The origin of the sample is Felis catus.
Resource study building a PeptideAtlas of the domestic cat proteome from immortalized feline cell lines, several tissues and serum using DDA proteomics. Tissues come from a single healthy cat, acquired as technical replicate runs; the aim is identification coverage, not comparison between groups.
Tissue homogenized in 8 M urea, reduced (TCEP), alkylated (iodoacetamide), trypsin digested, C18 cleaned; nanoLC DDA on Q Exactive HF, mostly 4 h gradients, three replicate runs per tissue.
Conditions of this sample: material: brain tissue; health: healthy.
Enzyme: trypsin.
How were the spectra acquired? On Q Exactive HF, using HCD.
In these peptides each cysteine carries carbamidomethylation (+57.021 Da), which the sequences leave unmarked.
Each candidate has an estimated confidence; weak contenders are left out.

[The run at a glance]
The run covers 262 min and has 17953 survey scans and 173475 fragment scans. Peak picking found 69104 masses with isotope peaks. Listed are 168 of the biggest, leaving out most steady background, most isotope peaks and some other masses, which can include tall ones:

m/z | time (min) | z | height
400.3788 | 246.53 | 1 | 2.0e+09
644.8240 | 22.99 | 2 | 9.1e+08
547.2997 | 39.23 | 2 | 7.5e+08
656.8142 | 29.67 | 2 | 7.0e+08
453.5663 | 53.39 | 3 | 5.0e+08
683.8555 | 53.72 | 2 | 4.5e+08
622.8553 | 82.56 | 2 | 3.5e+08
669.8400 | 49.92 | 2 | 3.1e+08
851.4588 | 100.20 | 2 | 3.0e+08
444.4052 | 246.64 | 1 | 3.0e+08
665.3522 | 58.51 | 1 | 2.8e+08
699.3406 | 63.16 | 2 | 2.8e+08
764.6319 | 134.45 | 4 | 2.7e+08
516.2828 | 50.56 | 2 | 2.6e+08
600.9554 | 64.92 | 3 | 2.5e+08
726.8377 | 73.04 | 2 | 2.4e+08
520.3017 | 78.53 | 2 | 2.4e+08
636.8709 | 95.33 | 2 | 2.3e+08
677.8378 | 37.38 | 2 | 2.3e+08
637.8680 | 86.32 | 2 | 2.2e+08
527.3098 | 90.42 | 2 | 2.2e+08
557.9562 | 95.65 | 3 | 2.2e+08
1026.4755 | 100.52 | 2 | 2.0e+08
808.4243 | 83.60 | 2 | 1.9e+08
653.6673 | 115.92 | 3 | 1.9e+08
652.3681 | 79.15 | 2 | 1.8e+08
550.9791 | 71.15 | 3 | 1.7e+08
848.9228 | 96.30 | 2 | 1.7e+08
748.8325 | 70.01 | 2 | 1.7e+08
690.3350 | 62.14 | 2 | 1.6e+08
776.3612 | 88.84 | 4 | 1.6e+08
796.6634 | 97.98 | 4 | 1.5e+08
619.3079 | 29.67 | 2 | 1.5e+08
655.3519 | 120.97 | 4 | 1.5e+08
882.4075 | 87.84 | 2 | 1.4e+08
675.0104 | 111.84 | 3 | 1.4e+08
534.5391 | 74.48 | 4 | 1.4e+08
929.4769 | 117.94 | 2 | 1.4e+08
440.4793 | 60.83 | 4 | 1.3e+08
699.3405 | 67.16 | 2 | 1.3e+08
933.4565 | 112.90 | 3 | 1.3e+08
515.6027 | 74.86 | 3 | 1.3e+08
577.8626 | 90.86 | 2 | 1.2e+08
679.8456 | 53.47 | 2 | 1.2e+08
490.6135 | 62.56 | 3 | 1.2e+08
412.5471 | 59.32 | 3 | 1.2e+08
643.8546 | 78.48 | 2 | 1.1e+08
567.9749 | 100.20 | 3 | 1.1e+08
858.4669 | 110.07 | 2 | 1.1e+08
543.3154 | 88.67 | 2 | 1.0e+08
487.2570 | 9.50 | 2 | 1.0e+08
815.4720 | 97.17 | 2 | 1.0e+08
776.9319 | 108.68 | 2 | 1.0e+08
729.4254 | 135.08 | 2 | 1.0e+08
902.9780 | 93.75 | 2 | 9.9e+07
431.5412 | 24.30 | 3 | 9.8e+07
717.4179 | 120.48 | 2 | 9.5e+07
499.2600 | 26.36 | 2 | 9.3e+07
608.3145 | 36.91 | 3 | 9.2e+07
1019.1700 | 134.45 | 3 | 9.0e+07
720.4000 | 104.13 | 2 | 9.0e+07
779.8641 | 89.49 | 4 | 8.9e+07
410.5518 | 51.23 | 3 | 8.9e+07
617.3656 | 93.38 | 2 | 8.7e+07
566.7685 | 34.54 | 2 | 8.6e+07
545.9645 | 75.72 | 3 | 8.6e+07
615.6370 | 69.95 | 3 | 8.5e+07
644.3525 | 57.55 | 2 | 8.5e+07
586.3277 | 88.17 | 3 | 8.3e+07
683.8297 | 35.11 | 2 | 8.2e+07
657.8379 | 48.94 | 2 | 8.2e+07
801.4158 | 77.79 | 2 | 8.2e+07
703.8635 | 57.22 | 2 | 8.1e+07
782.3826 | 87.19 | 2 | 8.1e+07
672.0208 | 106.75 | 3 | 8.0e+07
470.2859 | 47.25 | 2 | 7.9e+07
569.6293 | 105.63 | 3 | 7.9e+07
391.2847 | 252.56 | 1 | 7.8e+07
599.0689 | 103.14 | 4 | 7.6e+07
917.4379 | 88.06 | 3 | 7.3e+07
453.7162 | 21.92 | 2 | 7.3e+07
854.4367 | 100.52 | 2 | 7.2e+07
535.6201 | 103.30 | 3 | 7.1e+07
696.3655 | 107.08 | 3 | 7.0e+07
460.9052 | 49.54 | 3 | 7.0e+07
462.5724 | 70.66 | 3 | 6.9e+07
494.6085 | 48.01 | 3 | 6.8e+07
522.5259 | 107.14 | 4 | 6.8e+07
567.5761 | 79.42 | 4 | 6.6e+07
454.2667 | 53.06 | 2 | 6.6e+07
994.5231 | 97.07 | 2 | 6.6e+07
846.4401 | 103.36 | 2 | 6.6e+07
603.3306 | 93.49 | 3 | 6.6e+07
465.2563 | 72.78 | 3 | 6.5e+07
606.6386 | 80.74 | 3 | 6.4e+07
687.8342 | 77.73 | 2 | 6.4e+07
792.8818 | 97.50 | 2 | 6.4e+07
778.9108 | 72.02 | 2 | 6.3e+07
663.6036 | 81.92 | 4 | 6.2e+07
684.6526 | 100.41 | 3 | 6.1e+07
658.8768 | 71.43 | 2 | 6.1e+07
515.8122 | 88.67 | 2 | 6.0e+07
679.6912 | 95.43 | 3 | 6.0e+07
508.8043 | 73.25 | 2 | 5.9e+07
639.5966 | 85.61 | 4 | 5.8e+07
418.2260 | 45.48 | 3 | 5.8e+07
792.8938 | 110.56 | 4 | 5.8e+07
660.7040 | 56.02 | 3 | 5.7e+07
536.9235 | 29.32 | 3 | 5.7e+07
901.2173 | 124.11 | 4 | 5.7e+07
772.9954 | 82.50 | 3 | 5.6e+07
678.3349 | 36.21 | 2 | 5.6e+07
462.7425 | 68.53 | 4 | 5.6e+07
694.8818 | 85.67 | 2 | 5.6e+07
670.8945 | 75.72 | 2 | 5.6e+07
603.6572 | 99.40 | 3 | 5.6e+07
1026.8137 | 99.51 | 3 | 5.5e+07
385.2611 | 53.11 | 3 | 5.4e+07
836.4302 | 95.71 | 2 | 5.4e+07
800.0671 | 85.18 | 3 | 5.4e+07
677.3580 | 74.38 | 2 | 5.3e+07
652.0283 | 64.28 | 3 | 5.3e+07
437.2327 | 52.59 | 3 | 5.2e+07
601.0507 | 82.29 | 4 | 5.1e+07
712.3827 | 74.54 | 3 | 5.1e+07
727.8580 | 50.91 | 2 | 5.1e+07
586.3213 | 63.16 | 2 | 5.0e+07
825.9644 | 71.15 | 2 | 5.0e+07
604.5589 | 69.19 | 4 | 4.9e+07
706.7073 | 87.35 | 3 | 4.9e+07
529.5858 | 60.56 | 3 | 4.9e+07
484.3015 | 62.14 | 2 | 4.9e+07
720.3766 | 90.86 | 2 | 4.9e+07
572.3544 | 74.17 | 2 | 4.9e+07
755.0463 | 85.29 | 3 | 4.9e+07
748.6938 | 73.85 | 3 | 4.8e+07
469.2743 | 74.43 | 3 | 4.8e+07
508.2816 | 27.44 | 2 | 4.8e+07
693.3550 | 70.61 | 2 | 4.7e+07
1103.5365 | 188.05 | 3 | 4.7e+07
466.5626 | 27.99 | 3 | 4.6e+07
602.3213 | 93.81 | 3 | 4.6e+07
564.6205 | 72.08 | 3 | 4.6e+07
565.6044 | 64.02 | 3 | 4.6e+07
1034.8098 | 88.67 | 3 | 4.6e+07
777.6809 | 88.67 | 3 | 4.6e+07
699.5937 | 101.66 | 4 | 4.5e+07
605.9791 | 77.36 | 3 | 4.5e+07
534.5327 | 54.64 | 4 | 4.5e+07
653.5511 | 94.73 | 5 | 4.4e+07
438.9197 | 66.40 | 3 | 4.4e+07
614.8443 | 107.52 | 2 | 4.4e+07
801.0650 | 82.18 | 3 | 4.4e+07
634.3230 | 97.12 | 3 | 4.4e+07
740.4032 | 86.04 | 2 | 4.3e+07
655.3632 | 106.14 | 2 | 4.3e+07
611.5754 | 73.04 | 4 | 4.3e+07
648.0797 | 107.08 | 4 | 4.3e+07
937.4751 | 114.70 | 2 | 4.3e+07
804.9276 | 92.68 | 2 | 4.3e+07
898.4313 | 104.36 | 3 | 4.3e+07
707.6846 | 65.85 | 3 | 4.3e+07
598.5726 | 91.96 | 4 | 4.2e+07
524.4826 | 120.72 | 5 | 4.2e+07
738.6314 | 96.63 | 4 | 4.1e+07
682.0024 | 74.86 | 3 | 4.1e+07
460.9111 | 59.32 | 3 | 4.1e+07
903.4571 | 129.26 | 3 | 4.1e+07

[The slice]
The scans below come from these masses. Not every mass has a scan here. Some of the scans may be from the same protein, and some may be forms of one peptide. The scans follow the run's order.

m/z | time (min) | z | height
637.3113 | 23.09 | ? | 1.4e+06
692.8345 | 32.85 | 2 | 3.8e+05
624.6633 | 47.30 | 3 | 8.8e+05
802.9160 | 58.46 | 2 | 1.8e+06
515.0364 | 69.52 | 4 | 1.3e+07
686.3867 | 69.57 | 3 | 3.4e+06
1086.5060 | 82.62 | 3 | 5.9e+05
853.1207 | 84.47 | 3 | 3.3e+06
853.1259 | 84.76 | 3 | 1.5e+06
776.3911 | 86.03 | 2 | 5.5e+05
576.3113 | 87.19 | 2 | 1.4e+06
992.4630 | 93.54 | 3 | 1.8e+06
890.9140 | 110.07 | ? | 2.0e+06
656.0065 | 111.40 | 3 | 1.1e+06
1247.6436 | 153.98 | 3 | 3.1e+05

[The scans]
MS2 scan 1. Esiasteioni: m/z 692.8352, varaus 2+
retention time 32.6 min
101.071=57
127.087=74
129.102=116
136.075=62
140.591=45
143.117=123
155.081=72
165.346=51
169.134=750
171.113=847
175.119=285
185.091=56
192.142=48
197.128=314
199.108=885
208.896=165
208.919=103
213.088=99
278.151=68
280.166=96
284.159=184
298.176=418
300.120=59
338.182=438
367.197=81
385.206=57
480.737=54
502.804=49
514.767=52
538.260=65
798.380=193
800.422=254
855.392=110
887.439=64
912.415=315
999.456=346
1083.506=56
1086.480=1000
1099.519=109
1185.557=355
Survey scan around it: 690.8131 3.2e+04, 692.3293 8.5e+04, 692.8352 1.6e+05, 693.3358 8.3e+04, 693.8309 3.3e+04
Fragment annotation: 175.119 y1; 999.456 y10; 1086.480 y11; 185.091 b2; 298.176 b3; 385.206 b4; 280.166 b3-H2O; 367.197 b4-H2O
Possible identities: {"SPLSAGPSPCASPR isolated at M+1": "possible, 55%"}
From: Synaptopodin (SYNPO, A0ABI7YHV3), if the peptide is right

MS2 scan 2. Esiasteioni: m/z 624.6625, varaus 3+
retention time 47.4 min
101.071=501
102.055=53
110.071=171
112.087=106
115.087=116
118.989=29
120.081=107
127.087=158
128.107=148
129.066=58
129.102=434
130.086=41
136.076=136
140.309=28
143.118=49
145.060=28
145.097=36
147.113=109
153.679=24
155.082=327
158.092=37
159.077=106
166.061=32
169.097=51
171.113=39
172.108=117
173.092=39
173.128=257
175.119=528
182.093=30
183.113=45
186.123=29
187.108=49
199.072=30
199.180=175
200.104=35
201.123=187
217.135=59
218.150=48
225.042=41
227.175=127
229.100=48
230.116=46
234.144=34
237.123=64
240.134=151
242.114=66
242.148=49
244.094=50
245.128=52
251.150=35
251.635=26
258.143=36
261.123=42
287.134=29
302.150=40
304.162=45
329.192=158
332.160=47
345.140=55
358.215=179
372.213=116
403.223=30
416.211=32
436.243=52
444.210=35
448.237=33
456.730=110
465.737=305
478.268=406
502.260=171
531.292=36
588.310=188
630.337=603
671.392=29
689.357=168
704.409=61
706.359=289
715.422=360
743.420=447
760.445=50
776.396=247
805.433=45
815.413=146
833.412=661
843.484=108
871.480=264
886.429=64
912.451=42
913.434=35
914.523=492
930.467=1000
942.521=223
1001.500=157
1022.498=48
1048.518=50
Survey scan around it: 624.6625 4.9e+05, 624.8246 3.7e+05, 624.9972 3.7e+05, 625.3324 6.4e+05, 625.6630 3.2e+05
Fragment annotation: 175.119 y1; 304.162 y2; 531.292 y4; 588.310 y5; 689.357 y6; 776.396 y7; 833.412 y8; 930.467 y9; 465.737 y9(2+); 1001.500 y10; 173.092 b2; 329.192 b3; 630.337 b6; 743.420 b7; 372.213 b7(2+); 871.480 b8; 436.243 b8(2+); 942.521 b9; 158.092 y1-NH3; 287.134 y2-NH3; 912.451 y9-H2O; 913.434 y9-NH3; 456.730 y9-H2O(2+); 155.082 b2-H2O; 145.097 a2; 715.422 a7; 843.484 a8; 914.523 a9; 143.118 int. GI-CO; 145.060 int. GS; 159.077 int. TG; 169.097 int. AP; 171.113 int. GI; 172.108 int. QA-CO; 200.104 int. QA; 217.135 int. PF-CO; 242.114 int. PGS; 242.148 int. IQ; 245.128 int. PF; 302.150 int. PFG; 101.071 immonium Q; 102.055 immonium E; 112.087 immonium R-NH3; 120.081 immonium F
Possible identities: {"TARPFGIQAPGSTGQVER": "confident, 99%"}
From: Synaptopodin (SYNPO, A0ABI7YHV3)
Another precursor seems to contribute: VTGADVPMPYAK, 2+, precursor 624.82. Ions: 147.113 y1; 201.123 b2; 218.150 y2; 258.143 b3; 444.210 b5; 478.268 y4; 706.359 y6; 805.433 y7; 1048.518 y10

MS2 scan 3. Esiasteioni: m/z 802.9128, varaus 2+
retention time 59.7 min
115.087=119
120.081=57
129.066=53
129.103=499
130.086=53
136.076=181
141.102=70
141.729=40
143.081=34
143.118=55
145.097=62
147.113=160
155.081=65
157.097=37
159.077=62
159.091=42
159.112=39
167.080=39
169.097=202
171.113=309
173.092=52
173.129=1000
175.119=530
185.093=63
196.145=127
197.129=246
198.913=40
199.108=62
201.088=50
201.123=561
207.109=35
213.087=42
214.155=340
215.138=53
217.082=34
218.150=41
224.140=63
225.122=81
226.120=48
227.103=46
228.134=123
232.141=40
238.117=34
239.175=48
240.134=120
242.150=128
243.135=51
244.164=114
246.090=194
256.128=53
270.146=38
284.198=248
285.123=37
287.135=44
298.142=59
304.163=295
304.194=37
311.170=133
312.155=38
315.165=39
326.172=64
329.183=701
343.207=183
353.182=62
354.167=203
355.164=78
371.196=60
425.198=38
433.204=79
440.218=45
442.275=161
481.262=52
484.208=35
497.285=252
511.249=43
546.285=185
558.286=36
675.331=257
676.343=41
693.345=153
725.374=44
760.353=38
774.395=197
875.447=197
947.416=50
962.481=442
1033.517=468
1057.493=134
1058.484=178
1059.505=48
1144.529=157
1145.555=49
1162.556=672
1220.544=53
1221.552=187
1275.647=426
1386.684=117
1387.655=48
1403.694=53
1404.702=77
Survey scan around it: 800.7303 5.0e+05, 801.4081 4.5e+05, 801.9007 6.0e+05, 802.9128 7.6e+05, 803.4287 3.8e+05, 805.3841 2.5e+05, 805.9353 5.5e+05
Fragment annotation: 175.119 y1; 304.163 y2; 433.204 y3; 546.285 y4; 675.331 y5; 774.395 y6; 875.447 y7; 962.481 y8; 1033.517 y9; 1162.556 y10; 1275.647 y11; 1403.694 y12; 201.123 b2; 329.183 b3; 287.135 y2-NH3; 1386.684 y12-NH3; 693.345 y12-H2O(2+); 311.170 b3-H2O; 312.155 b3-NH3; 173.129 a2; 159.077 int. AS; 173.092 int. EA-CO; 201.088 int. EA; 214.155 int. QI-CO; 215.138 int. IE-CO; 225.122 int. IE-H2O; 228.134 int. VQ; 242.150 int. QI; 243.135 int. IE; 1404.702 y12+i
Possible identities: {"TVQIEASTVEIEER isolated at M+1": "probable, 90%"}
From: Septin (SEPTIN2, A0ABI7XG04)

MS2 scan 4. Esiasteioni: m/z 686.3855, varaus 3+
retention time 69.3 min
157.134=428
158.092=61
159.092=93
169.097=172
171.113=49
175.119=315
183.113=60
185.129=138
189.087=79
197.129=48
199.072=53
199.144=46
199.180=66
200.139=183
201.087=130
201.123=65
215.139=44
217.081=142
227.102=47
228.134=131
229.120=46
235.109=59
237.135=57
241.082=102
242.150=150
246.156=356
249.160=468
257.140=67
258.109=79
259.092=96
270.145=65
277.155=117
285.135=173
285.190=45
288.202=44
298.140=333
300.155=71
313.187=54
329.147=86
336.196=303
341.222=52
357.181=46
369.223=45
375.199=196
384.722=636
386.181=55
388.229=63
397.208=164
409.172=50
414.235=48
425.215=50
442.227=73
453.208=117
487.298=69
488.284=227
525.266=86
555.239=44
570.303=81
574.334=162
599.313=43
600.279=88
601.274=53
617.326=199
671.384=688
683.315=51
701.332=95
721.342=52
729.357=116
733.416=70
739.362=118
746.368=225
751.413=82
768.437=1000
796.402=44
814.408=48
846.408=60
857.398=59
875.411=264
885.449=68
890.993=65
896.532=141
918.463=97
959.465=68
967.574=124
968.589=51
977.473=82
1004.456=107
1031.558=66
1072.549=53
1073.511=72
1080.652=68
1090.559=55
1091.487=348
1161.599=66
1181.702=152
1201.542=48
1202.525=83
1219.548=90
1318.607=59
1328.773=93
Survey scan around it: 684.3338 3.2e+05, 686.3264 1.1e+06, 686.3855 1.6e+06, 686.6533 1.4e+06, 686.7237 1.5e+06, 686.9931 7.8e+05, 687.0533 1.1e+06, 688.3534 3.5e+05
Fragment annotation: 175.119 y1; 388.229 y3; 487.298 y4; 574.334 y5; 671.384 y6; 336.196 y6(2+); 768.437 y7; 384.722 y7(2+); 896.532 y8; 967.574 y9; 1080.652 y10; 1181.702 y11; 1328.773 y12; 733.416 y13(2+); 890.993 y16(2+); 277.155 b2; 729.357 b6; 977.473 b8; 1090.559 b9; 1161.599 b10; 158.092 y1-NH3; 751.413 y7-NH3; 959.465 b8-H2O; 1072.549 b9-H2O; 249.160 a2; 386.181 int. HFT; 453.208 int. SEVH
Possible identities: {"LYSEVHFTLAKPPSVVNR": "confident, 99%"}
From: Synaptopodin (SYNPO, A0ABI7YHV3)
Another precursor seems to contribute: AIGAEPAEVQSEEEEIEAR, 3+, precursor 686.32. Ions: 185.129 b2; 242.150 b3; 246.156 y2; 313.187 b4; 375.199 y3; 442.227 b5; 488.284 y4; 617.326 y5; 739.362 b8; 746.368 y6; 875.411 y7; 1004.456 y8; 1091.487 y9; 1219.548 y10; 1318.607 y11

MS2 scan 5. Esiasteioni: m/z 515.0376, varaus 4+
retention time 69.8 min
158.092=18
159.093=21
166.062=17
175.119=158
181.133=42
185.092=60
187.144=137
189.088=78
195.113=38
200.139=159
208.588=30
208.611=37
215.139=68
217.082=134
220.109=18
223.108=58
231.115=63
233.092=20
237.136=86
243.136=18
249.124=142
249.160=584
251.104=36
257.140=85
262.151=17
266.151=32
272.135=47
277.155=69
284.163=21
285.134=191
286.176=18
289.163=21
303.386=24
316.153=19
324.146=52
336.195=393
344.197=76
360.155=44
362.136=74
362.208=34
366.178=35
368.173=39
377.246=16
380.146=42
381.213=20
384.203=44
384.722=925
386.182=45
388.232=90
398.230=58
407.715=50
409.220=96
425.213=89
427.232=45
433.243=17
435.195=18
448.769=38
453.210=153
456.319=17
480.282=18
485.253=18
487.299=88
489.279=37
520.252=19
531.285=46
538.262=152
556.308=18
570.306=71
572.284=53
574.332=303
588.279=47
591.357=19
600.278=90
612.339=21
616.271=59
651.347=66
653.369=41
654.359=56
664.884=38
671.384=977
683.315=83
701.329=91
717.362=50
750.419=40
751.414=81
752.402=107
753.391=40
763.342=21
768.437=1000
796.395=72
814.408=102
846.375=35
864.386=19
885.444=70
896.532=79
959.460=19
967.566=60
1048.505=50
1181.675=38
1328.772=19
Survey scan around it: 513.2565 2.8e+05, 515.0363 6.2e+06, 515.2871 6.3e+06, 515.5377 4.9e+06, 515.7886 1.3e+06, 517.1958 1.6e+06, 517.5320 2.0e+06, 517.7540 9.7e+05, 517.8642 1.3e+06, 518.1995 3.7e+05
The same neutral mass as scan 4, at another charge and at about the same time. The peaks in common include scan 4's y5, y6, y6(2+), y7, y7(2+), y8, y9 and y12.
Fragment annotation: 175.119 y1; 289.163 y2; 388.232 y3; 487.299 y4; 574.332 y5; 671.384 y6; 336.195 y6(2+); 768.437 y7; 384.722 y7(2+); 896.532 y8; 448.769 y8(2+); 967.566 y9; 591.357 y11(2+); 1328.772 y12; 664.884 y12(2+); 489.279 y13(3+); 277.155 b2; 158.092 y1-NH3; 272.135 y2-NH3; 653.369 y6-H2O; 654.359 y6-NH3; 750.419 y7-H2O; 751.414 y7-NH3; 959.460 b8-H2O; 249.160 a2; 185.092 int. PS; 187.144 int. TL-CO; 189.088 int. SE-CO; 195.113 int. PP; 200.139 int. AK; 215.139 int. TL; 217.082 int. SE; 223.108 int. YS-CO; 231.115 int. FT-H2O; 233.092 int. YS-H2O; 237.136 int. VH; 249.124 int. FT; 251.104 int. YS; 257.140 int. HF-CO; 266.151 int. PSV-H2O; 284.163 int. PSV; 285.134 int. HF; 286.176 int. TLA; 316.153 int. SEV; 344.197 int. FTL-H2O; 362.136 int. YSE-H2O; 362.208 int. FTL; 366.178 int. EVH; 368.173 int. HFT-H2O; 380.146 int. YSE; 381.213 int. PPSV; 384.203 int. VHF; 386.182 int. HFT; 433.243 int. FTLA; 453.210 int. SEVH; 480.282 int. PPSVV; 485.253 int. VHFT
Possible identities: {"LYSEVHFTLAKPPSVVNR": "confident, 99%"}
From: Synaptopodin (SYNPO, A0ABI7YHV3)

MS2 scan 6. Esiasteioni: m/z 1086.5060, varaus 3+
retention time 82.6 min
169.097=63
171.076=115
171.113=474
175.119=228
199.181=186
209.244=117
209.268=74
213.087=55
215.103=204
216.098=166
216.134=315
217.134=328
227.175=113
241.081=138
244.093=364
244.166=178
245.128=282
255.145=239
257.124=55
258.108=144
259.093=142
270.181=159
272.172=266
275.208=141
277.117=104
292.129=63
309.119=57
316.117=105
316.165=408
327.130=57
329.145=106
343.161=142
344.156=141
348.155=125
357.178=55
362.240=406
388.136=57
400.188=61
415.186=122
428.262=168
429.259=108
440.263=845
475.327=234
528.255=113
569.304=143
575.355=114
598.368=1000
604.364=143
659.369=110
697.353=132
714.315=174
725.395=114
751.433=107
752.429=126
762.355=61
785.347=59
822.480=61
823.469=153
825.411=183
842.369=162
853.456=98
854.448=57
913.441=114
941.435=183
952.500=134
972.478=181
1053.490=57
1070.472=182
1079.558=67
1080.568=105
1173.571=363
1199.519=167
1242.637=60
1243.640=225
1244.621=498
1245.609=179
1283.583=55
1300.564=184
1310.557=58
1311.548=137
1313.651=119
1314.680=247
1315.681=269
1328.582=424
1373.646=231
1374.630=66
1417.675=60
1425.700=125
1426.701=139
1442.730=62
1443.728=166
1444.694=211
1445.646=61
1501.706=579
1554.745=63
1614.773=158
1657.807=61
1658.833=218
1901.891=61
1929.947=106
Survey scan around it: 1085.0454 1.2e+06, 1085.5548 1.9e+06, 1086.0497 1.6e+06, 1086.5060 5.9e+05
Fragment annotation: 175.119 y1; 272.172 y2; 440.263 y4; 569.304 y5; 697.353 y6; 825.411 y7; 972.478 y8; 1173.571 y10; 1244.621 y11; 1373.646 y12; 1444.694 y13; 1501.706 y14; 1614.773 y15; 1929.947 y18; 400.188 b3; 528.255 b4; 714.315 b6; 785.347 b7; 842.369 b8; 941.435 b9; 1070.472 b10; 1199.519 b11; 1328.582 b12; 255.145 y2-NH3; 1310.557 b12-H2O; 1311.548 b12-NH3; 258.108 int. GEA; 316.165 int. PFA; 329.145 int. GAEA; 357.178 int. EAGV; 388.136 int. EEE
Possible identities: {"QRDQGEAGVEEEPFALGAEASNFQQEPAPR": "confident, 99%"}
From: Synaptopodin (SYNPO, A0ABI7YHV3)

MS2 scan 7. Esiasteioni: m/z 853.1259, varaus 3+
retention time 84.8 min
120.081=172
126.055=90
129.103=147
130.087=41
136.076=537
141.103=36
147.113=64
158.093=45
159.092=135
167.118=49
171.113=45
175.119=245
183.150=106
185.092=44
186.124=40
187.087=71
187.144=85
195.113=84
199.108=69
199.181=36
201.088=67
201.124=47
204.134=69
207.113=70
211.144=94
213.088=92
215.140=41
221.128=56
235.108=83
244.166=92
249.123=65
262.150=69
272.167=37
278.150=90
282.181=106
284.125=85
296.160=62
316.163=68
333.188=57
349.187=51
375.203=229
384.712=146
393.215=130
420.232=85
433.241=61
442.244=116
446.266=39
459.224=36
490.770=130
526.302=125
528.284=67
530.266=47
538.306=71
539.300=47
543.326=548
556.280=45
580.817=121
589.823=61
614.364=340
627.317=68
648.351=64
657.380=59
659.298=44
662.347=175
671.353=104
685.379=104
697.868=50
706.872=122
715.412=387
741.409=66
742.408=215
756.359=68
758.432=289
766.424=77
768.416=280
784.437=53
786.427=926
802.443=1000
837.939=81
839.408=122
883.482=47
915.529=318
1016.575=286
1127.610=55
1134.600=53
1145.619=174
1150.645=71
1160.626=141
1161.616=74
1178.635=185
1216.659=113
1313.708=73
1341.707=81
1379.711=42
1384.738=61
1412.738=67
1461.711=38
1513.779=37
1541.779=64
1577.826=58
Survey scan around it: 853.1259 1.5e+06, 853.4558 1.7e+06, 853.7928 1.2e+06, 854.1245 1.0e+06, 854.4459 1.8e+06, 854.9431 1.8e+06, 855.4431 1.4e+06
Fragment annotation: 175.119 y1; 262.150 y2; 333.188 y3; 543.326 y5; 272.167 y5(2+); 614.364 y6; 715.412 y7; 802.443 y8; 915.529 y9; 1016.575 y10; 1145.619 y11; 1216.659 y12; 1379.711 y13; 1577.826 y15; 837.939 y16(2+); 538.306 b5; 685.379 b6; 786.427 b7; 883.482 b8; 442.244 b8(2+); 490.770 b9(2+); 539.300 b10(2+); 1178.635 b11; 589.823 b11(2+); 1341.707 b12; 671.353 b12(2+); 1412.738 b13; 706.872 b13(2+); 1541.779 b14; 158.093 y1-NH3; 316.163 y3-NH3; 526.302 y5-NH3; 784.437 y8-H2O; 393.215 y8-NH3(2+); 1127.610 y11-H2O; 768.416 b7-H2O; 384.712 b7-H2O(2+); 433.241 b8-H2O(2+); 1160.626 b11-H2O; 1161.616 b11-NH3; 580.817 b11-H2O(2+); 662.347 b12-H2O(2+); 697.868 b13-H2O(2+); 657.380 a6; 758.432 a7; 1150.645 a11; 1313.708 a12; 1384.738 a13; 1513.779 a14; 167.118 int. PP-CO; 171.113 int. LG; 183.150 int. PL-CO; 187.144 int. TL-CO; 195.113 int. PP; 199.108 int. TP; 201.088 int. AE; 201.124 int. LS; 207.113 int. YA-CO; 211.144 int. PL; 215.140 int. TL; 221.128 int. FT-CO; 235.108 int. YA; 249.123 int. FT; 278.150 int. TPP-H2O; 282.181 int. APL; 296.160 int. TPP; 459.224 int. PPTY; 530.266 int. PPTYA; 556.280 int. PPPTY; 627.317 int. PPPTYA; 120.081 immonium F; 136.076 immonium Y
Possible identities: {"RPLGNFTPPPTYAETLSTAPLASR": "confident, 99%"}
From: Synaptopodin (SYNPO, A0ABI7YHV3)

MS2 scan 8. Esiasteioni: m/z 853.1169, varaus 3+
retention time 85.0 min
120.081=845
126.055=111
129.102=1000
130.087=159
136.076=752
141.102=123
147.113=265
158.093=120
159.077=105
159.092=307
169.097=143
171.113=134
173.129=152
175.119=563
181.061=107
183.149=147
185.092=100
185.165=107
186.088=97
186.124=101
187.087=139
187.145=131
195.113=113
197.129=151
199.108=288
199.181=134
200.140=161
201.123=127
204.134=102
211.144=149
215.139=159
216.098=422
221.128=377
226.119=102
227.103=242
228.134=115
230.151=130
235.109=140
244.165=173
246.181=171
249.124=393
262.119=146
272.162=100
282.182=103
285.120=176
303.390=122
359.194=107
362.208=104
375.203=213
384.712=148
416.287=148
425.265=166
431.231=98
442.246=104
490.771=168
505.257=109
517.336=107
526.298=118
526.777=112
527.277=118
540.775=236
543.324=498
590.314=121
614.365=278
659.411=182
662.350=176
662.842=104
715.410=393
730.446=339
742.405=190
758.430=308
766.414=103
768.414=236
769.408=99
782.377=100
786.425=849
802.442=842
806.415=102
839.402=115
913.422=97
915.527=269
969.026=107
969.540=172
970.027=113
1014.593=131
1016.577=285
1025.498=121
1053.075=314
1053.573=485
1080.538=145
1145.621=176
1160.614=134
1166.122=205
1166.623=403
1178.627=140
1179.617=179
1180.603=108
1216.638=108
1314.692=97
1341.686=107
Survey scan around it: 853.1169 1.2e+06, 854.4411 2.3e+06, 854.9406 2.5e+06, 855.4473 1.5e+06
Same precursor as scan 7 and at about the same time. The peaks in common include scan 7's y5(2+), y6, y7, y8, y9, y10, y11 and y12.
Fragment annotation: 175.119 y1; 543.324 y5; 272.162 y5(2+); 614.365 y6; 715.410 y7; 802.442 y8; 915.527 y9; 1016.577 y10; 1145.621 y11; 1216.638 y12; 786.425 b7; 442.246 b8(2+); 490.771 b9(2+); 1178.627 b11; 1341.686 b12; 158.093 y1-NH3; 526.298 y5-NH3; 768.414 b7-H2O; 769.408 b7-NH3; 384.712 b7-H2O(2+); 1160.614 b11-H2O; 662.350 b12-H2O(2+); 662.842 b12-NH3(2+); 758.430 a7; 282.182 int. APL; 120.081 immonium F; 136.076 immonium Y
Possible identities: {"RPLGNFTPPPTYAETLSTAPLASR": "confident, 99%"}
From: Synaptopodin (SYNPO, A0ABI7YHV3)

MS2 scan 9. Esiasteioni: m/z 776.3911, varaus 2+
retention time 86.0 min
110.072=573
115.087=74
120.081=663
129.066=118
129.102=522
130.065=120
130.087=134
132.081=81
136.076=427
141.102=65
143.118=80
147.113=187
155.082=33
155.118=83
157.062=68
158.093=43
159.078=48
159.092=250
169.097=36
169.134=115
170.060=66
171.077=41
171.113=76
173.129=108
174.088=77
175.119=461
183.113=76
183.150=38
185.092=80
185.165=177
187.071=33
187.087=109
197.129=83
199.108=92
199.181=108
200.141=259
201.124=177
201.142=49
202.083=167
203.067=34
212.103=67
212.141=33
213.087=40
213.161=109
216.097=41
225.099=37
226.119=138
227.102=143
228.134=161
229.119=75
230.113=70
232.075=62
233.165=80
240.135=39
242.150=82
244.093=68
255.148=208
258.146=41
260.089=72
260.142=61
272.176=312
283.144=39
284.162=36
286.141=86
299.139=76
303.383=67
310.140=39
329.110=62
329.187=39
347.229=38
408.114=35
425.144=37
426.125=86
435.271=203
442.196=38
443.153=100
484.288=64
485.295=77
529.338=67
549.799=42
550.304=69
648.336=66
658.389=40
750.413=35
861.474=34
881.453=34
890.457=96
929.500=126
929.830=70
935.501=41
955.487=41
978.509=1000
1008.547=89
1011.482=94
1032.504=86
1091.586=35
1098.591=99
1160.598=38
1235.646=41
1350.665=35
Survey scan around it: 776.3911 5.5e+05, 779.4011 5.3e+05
Fragment annotation: 175.119 y1; 435.271 y3; 550.304 y4; 750.413 y6; 881.453 y7; 978.509 y8; 1091.586 y9; 1235.646 y11; 1350.665 y12; 202.083 b2; 158.093 y1-NH3; 443.153 b5-H2O; 174.088 a2; 240.135 int. GSI-H2O; 258.146 int. GSI; 260.089 int. SDG; 120.081 immonium F
Possible identities: {"NSDGSIPMTVDFIR": "confident, 99%"}
From: Hypoxanthine phosphoribosyltransferase (HPRT1, A0ABI7W531)

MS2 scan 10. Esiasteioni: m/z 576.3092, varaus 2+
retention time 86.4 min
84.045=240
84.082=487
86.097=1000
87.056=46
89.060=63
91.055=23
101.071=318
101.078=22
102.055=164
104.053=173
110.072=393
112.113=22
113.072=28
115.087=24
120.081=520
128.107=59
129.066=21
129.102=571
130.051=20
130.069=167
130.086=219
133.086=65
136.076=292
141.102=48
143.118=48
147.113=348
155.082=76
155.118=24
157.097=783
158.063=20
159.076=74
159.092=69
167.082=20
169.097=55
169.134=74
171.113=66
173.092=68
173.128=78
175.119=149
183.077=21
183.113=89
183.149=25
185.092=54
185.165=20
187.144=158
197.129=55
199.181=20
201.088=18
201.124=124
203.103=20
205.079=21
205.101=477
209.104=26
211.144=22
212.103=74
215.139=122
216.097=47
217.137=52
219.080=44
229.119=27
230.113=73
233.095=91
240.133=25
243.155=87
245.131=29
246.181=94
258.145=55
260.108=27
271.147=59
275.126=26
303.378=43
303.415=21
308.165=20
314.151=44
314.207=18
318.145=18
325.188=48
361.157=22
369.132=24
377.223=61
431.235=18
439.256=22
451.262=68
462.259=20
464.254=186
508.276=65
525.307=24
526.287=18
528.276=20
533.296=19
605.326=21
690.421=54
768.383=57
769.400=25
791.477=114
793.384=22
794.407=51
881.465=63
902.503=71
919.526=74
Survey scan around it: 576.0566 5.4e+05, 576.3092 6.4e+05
Fragment annotation: 147.113 y1; 246.181 y2; 377.223 y3; 464.254 y4; 690.421 y6; 791.477 y7; 919.526 y8; 233.095 b2; 361.157 b3; 129.102 y1-H2O; 130.086 y1-NH3; 902.503 y8-NH3; 451.262 y8-H2O(2+); 205.101 a2; 314.207 int. LLS; 431.235 int. LSMV; 84.045 immonium Q-NH3; 84.082 immonium K-NH3; 86.097 immonium L/I; 101.071 immonium Q; 104.053 immonium M
Possible identities: {"TMQTLLSMVK": "confident, 99%"}
From: Hypoxanthine phosphoribosyltransferase (HPRT1, A0ABI7W531)

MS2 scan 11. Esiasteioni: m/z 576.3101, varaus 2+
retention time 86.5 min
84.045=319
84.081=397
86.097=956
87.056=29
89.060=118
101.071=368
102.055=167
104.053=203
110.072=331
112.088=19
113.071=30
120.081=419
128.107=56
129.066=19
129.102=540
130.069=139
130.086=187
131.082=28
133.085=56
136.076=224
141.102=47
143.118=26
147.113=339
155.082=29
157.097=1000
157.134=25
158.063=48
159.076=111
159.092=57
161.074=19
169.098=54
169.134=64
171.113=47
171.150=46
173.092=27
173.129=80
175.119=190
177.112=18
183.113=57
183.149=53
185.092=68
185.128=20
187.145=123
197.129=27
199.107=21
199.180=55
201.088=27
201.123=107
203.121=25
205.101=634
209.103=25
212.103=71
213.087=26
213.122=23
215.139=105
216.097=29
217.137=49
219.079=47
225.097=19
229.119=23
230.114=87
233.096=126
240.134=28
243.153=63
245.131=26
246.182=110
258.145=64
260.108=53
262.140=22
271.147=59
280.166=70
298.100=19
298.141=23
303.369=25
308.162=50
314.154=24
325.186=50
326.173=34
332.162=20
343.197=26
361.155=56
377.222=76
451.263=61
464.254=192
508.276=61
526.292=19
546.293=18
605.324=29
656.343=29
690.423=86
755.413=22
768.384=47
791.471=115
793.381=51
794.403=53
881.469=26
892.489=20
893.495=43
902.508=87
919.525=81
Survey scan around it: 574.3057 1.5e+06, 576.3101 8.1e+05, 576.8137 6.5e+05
Same precursor as scan 10 and at about the same time. Shared peaks include that scan's b3, y1, y2, y3, y4, y6, y7 and y8.
Fragment annotation: 147.113 y1; 246.182 y2; 377.222 y3; 464.254 y4; 690.423 y6; 791.471 y7; 919.525 y8; 233.096 b2; 361.155 b3; 129.102 y1-H2O; 130.086 y1-NH3; 280.166 y5-H2O(2+); 902.508 y8-NH3; 451.263 y8-H2O(2+); 205.101 a2; 314.154 int. LSM-H2O; 325.186 int. QTL-H2O; 332.162 int. LSM; 343.197 int. QTL; 84.045 immonium Q-NH3; 84.081 immonium K-NH3; 86.097 immonium L/I; 101.071 immonium Q; 104.053 immonium M
Possible identities: {"TMQTLLSMVK": "confident, 99%"}
From: Hypoxanthine phosphoribosyltransferase (HPRT1, A0ABI7W531)

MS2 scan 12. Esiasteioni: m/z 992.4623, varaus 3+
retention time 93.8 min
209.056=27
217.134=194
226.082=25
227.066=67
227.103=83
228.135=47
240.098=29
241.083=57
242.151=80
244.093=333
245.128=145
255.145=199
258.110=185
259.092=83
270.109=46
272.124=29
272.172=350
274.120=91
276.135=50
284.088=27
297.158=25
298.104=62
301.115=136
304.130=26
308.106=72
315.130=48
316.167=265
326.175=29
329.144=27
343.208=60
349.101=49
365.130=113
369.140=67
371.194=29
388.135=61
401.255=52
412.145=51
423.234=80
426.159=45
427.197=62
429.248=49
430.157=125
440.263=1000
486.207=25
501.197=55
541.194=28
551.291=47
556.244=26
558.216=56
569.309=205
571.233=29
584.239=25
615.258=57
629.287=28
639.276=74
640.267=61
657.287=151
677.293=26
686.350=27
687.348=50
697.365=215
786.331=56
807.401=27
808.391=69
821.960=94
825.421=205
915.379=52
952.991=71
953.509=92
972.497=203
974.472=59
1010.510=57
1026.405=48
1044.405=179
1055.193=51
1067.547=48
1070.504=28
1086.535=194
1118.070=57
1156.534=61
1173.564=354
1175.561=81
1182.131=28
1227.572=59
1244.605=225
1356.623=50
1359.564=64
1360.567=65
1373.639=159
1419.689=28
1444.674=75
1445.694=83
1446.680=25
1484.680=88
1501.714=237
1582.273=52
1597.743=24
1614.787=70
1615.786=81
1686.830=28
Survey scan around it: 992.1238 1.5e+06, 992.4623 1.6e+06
Fragment annotation: 272.172 y2; 343.208 y3; 440.263 y4; 569.309 y5; 697.365 y6; 825.421 y7; 972.497 y8; 1086.535 y9; 1173.564 y10; 1244.605 y11; 1373.639 y12; 1444.674 y13; 1501.714 y14; 1614.787 y15; 244.093 b2; 301.115 b3; 430.157 b4; 501.197 b5; 558.216 b6; 657.287 b7; 786.331 b8; 915.379 b9; 1044.405 b10; 1359.564 b13; 255.145 y2-NH3; 423.234 y4-NH3; 551.291 y5-H2O; 807.401 y7-H2O; 808.391 y7-NH3; 1156.534 y10-NH3; 1227.572 y11-NH3; 1356.623 y12-NH3; 1484.680 y14-NH3; 1597.743 y15-NH3; 226.082 b2-H2O; 227.066 b2-NH3; 284.088 b3-NH3; 412.145 b4-H2O; 541.194 b6-NH3; 639.276 b7-H2O; 640.267 b7-NH3; 1026.405 b10-H2O; 629.287 a7; 217.134 int. PF-CO; 227.103 int. EP; 228.135 int. AGV; 240.098 int. QE-H2O; 241.083 int. EE-H2O; 242.151 int. ALG; 245.128 int. PF; 258.110 int. QE; 259.092 int. EE; 272.124 int. AEA; 276.135 int. FQ; 315.130 int. QGE; 316.167 int. PFA; 329.144 int. GAEA; 371.194 int. LGAE; 388.135 int. EEE; 429.248 int. PFAL; 1360.567 b13+i; 1615.786 y15+i
Possible identities: {"DQGEAGVEEEPFALGAEASNFQQEPAPR isolated at M+2": "confident, 99%"}
From: Synaptopodin (SYNPO, A0ABI7YHV3)

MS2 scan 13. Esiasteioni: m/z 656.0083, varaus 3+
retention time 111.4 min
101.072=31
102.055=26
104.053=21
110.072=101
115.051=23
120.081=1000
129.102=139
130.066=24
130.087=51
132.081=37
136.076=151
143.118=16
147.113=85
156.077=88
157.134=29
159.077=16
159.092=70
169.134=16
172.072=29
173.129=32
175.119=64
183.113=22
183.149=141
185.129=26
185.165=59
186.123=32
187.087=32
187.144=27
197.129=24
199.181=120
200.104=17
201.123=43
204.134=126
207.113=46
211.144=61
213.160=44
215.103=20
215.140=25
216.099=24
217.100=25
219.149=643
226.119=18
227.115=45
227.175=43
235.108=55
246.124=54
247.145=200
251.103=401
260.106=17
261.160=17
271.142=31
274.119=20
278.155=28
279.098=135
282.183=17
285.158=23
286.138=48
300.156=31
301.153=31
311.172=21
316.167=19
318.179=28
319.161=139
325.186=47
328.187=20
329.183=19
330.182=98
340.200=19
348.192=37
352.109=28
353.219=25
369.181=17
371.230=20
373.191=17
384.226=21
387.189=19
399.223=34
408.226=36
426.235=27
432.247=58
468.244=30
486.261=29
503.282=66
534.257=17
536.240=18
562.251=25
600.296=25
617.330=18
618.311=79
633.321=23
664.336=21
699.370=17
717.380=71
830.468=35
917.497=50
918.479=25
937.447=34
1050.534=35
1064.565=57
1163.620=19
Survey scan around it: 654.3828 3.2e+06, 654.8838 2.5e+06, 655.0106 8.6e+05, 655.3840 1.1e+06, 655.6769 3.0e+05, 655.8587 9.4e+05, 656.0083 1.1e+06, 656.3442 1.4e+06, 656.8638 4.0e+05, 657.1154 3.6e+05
Fragment annotation: 147.113 y1; 278.155 y2; 536.240 y4; 664.336 y5; 937.447 y7; 1050.534 y8; 1163.620 y9; 279.098 b2; 129.102 y1-H2O; 130.087 y1-NH3; 260.106 y4-NH3(2+); 251.103 a2; 102.055 immonium E; 104.053 immonium M; 136.076 immonium Y; 159.092 immonium W
Possible identities: {"DYVPLNTILSWKEEMK": "probable, 95%"}
From: Mono-ADP ribosylhydrolase 2 (A0ABI7XIN0)

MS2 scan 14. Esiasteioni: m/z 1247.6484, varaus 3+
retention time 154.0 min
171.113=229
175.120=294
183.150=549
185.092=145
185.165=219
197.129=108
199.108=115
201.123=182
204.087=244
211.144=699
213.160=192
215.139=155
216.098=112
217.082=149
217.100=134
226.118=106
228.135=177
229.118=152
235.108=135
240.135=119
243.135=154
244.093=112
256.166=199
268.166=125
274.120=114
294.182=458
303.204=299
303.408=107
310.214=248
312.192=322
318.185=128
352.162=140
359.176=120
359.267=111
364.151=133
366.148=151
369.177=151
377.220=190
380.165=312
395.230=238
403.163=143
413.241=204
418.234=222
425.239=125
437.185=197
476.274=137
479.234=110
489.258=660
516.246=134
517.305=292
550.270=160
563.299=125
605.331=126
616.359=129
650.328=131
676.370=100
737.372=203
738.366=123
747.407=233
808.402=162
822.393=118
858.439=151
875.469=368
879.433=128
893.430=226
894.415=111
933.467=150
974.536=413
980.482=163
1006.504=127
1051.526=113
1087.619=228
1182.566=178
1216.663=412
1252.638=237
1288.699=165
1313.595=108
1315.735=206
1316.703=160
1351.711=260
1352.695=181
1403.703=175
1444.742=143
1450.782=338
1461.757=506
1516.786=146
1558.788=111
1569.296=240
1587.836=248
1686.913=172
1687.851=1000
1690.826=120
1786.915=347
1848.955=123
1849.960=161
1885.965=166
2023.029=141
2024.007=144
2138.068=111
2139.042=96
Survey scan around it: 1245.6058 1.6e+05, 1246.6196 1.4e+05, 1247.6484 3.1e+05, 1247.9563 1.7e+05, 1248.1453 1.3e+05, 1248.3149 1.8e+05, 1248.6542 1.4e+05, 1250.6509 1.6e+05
Fragment annotation: 359.267 y3; 605.331 y5; 676.370 y6; 933.467 y8; 1288.699 y11; 1403.703 y12; 1516.786 y13; 1587.836 y14; 1686.913 y15; 1558.788 y30(2+); 213.160 b2; 310.214 b3; 1461.757 b14-H2O; 185.165 a2
Possible identities: {"VLPLTTPLVDGEDESSSGASVVAIDNKIEQAMDLVK": "probable, 90%"}
From: TSC22 domain family protein 1 (TSC22D1, A0ABI7XXF8)

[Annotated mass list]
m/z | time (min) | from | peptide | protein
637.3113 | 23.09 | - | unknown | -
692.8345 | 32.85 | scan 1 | SPLSAGPSPCASPR isolated at M+1 (uncertain) | SYNPO, if the peptide is right
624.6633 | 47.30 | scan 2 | TARPFGIQAPGSTGQVER | SYNPO
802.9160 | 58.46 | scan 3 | TVQIEASTVEIEER isolated at M+1 | SEPTIN2
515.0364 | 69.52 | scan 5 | LYSEVHFTLAKPPSVVNR | SYNPO
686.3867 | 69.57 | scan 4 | LYSEVHFTLAKPPSVVNR | SYNPO
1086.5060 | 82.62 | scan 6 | QRDQGEAGVEEEPFALGAEASNFQQEPAPR | SYNPO
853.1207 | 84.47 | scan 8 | RPLGNFTPPPTYAETLSTAPLASR | SYNPO
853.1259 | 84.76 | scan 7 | RPLGNFTPPPTYAETLSTAPLASR | SYNPO
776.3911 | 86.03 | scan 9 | NSDGSIPMTVDFIR | HPRT1
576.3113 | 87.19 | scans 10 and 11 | TMQTLLSMVK | HPRT1
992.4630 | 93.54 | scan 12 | DQGEAGVEEEPFALGAEASNFQQEPAPR isolated at M+2 | SYNPO
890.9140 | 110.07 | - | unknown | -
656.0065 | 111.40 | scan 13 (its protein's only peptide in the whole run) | DYVPLNTILSWKEEMK | Mono-ADP ribosylhydrolase 2 (A0ABI7XIN0) (rests on one peptide)
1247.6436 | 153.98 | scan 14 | VLPLTTPLVDGEDESSSGASVVAIDNKIEQAMDLVK | TSC22D1

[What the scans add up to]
- Scans 2, 4, 5, 6, 7, 8 and 12: 5 peptides of Synaptopodin (SYNPO, A0ABI7YHV3). These scans cover residues 469-504, 558-581 and 656-685 of its 1157 residues. Scan 1 may belong here too.
- Scans 9, 10 and 11: 2 peptides of Hypoxanthine phosphoribosyltransferase (HPRT1, A0ABI7W531). These scans cover residues 88-101 and 142-151 of its 209 residues.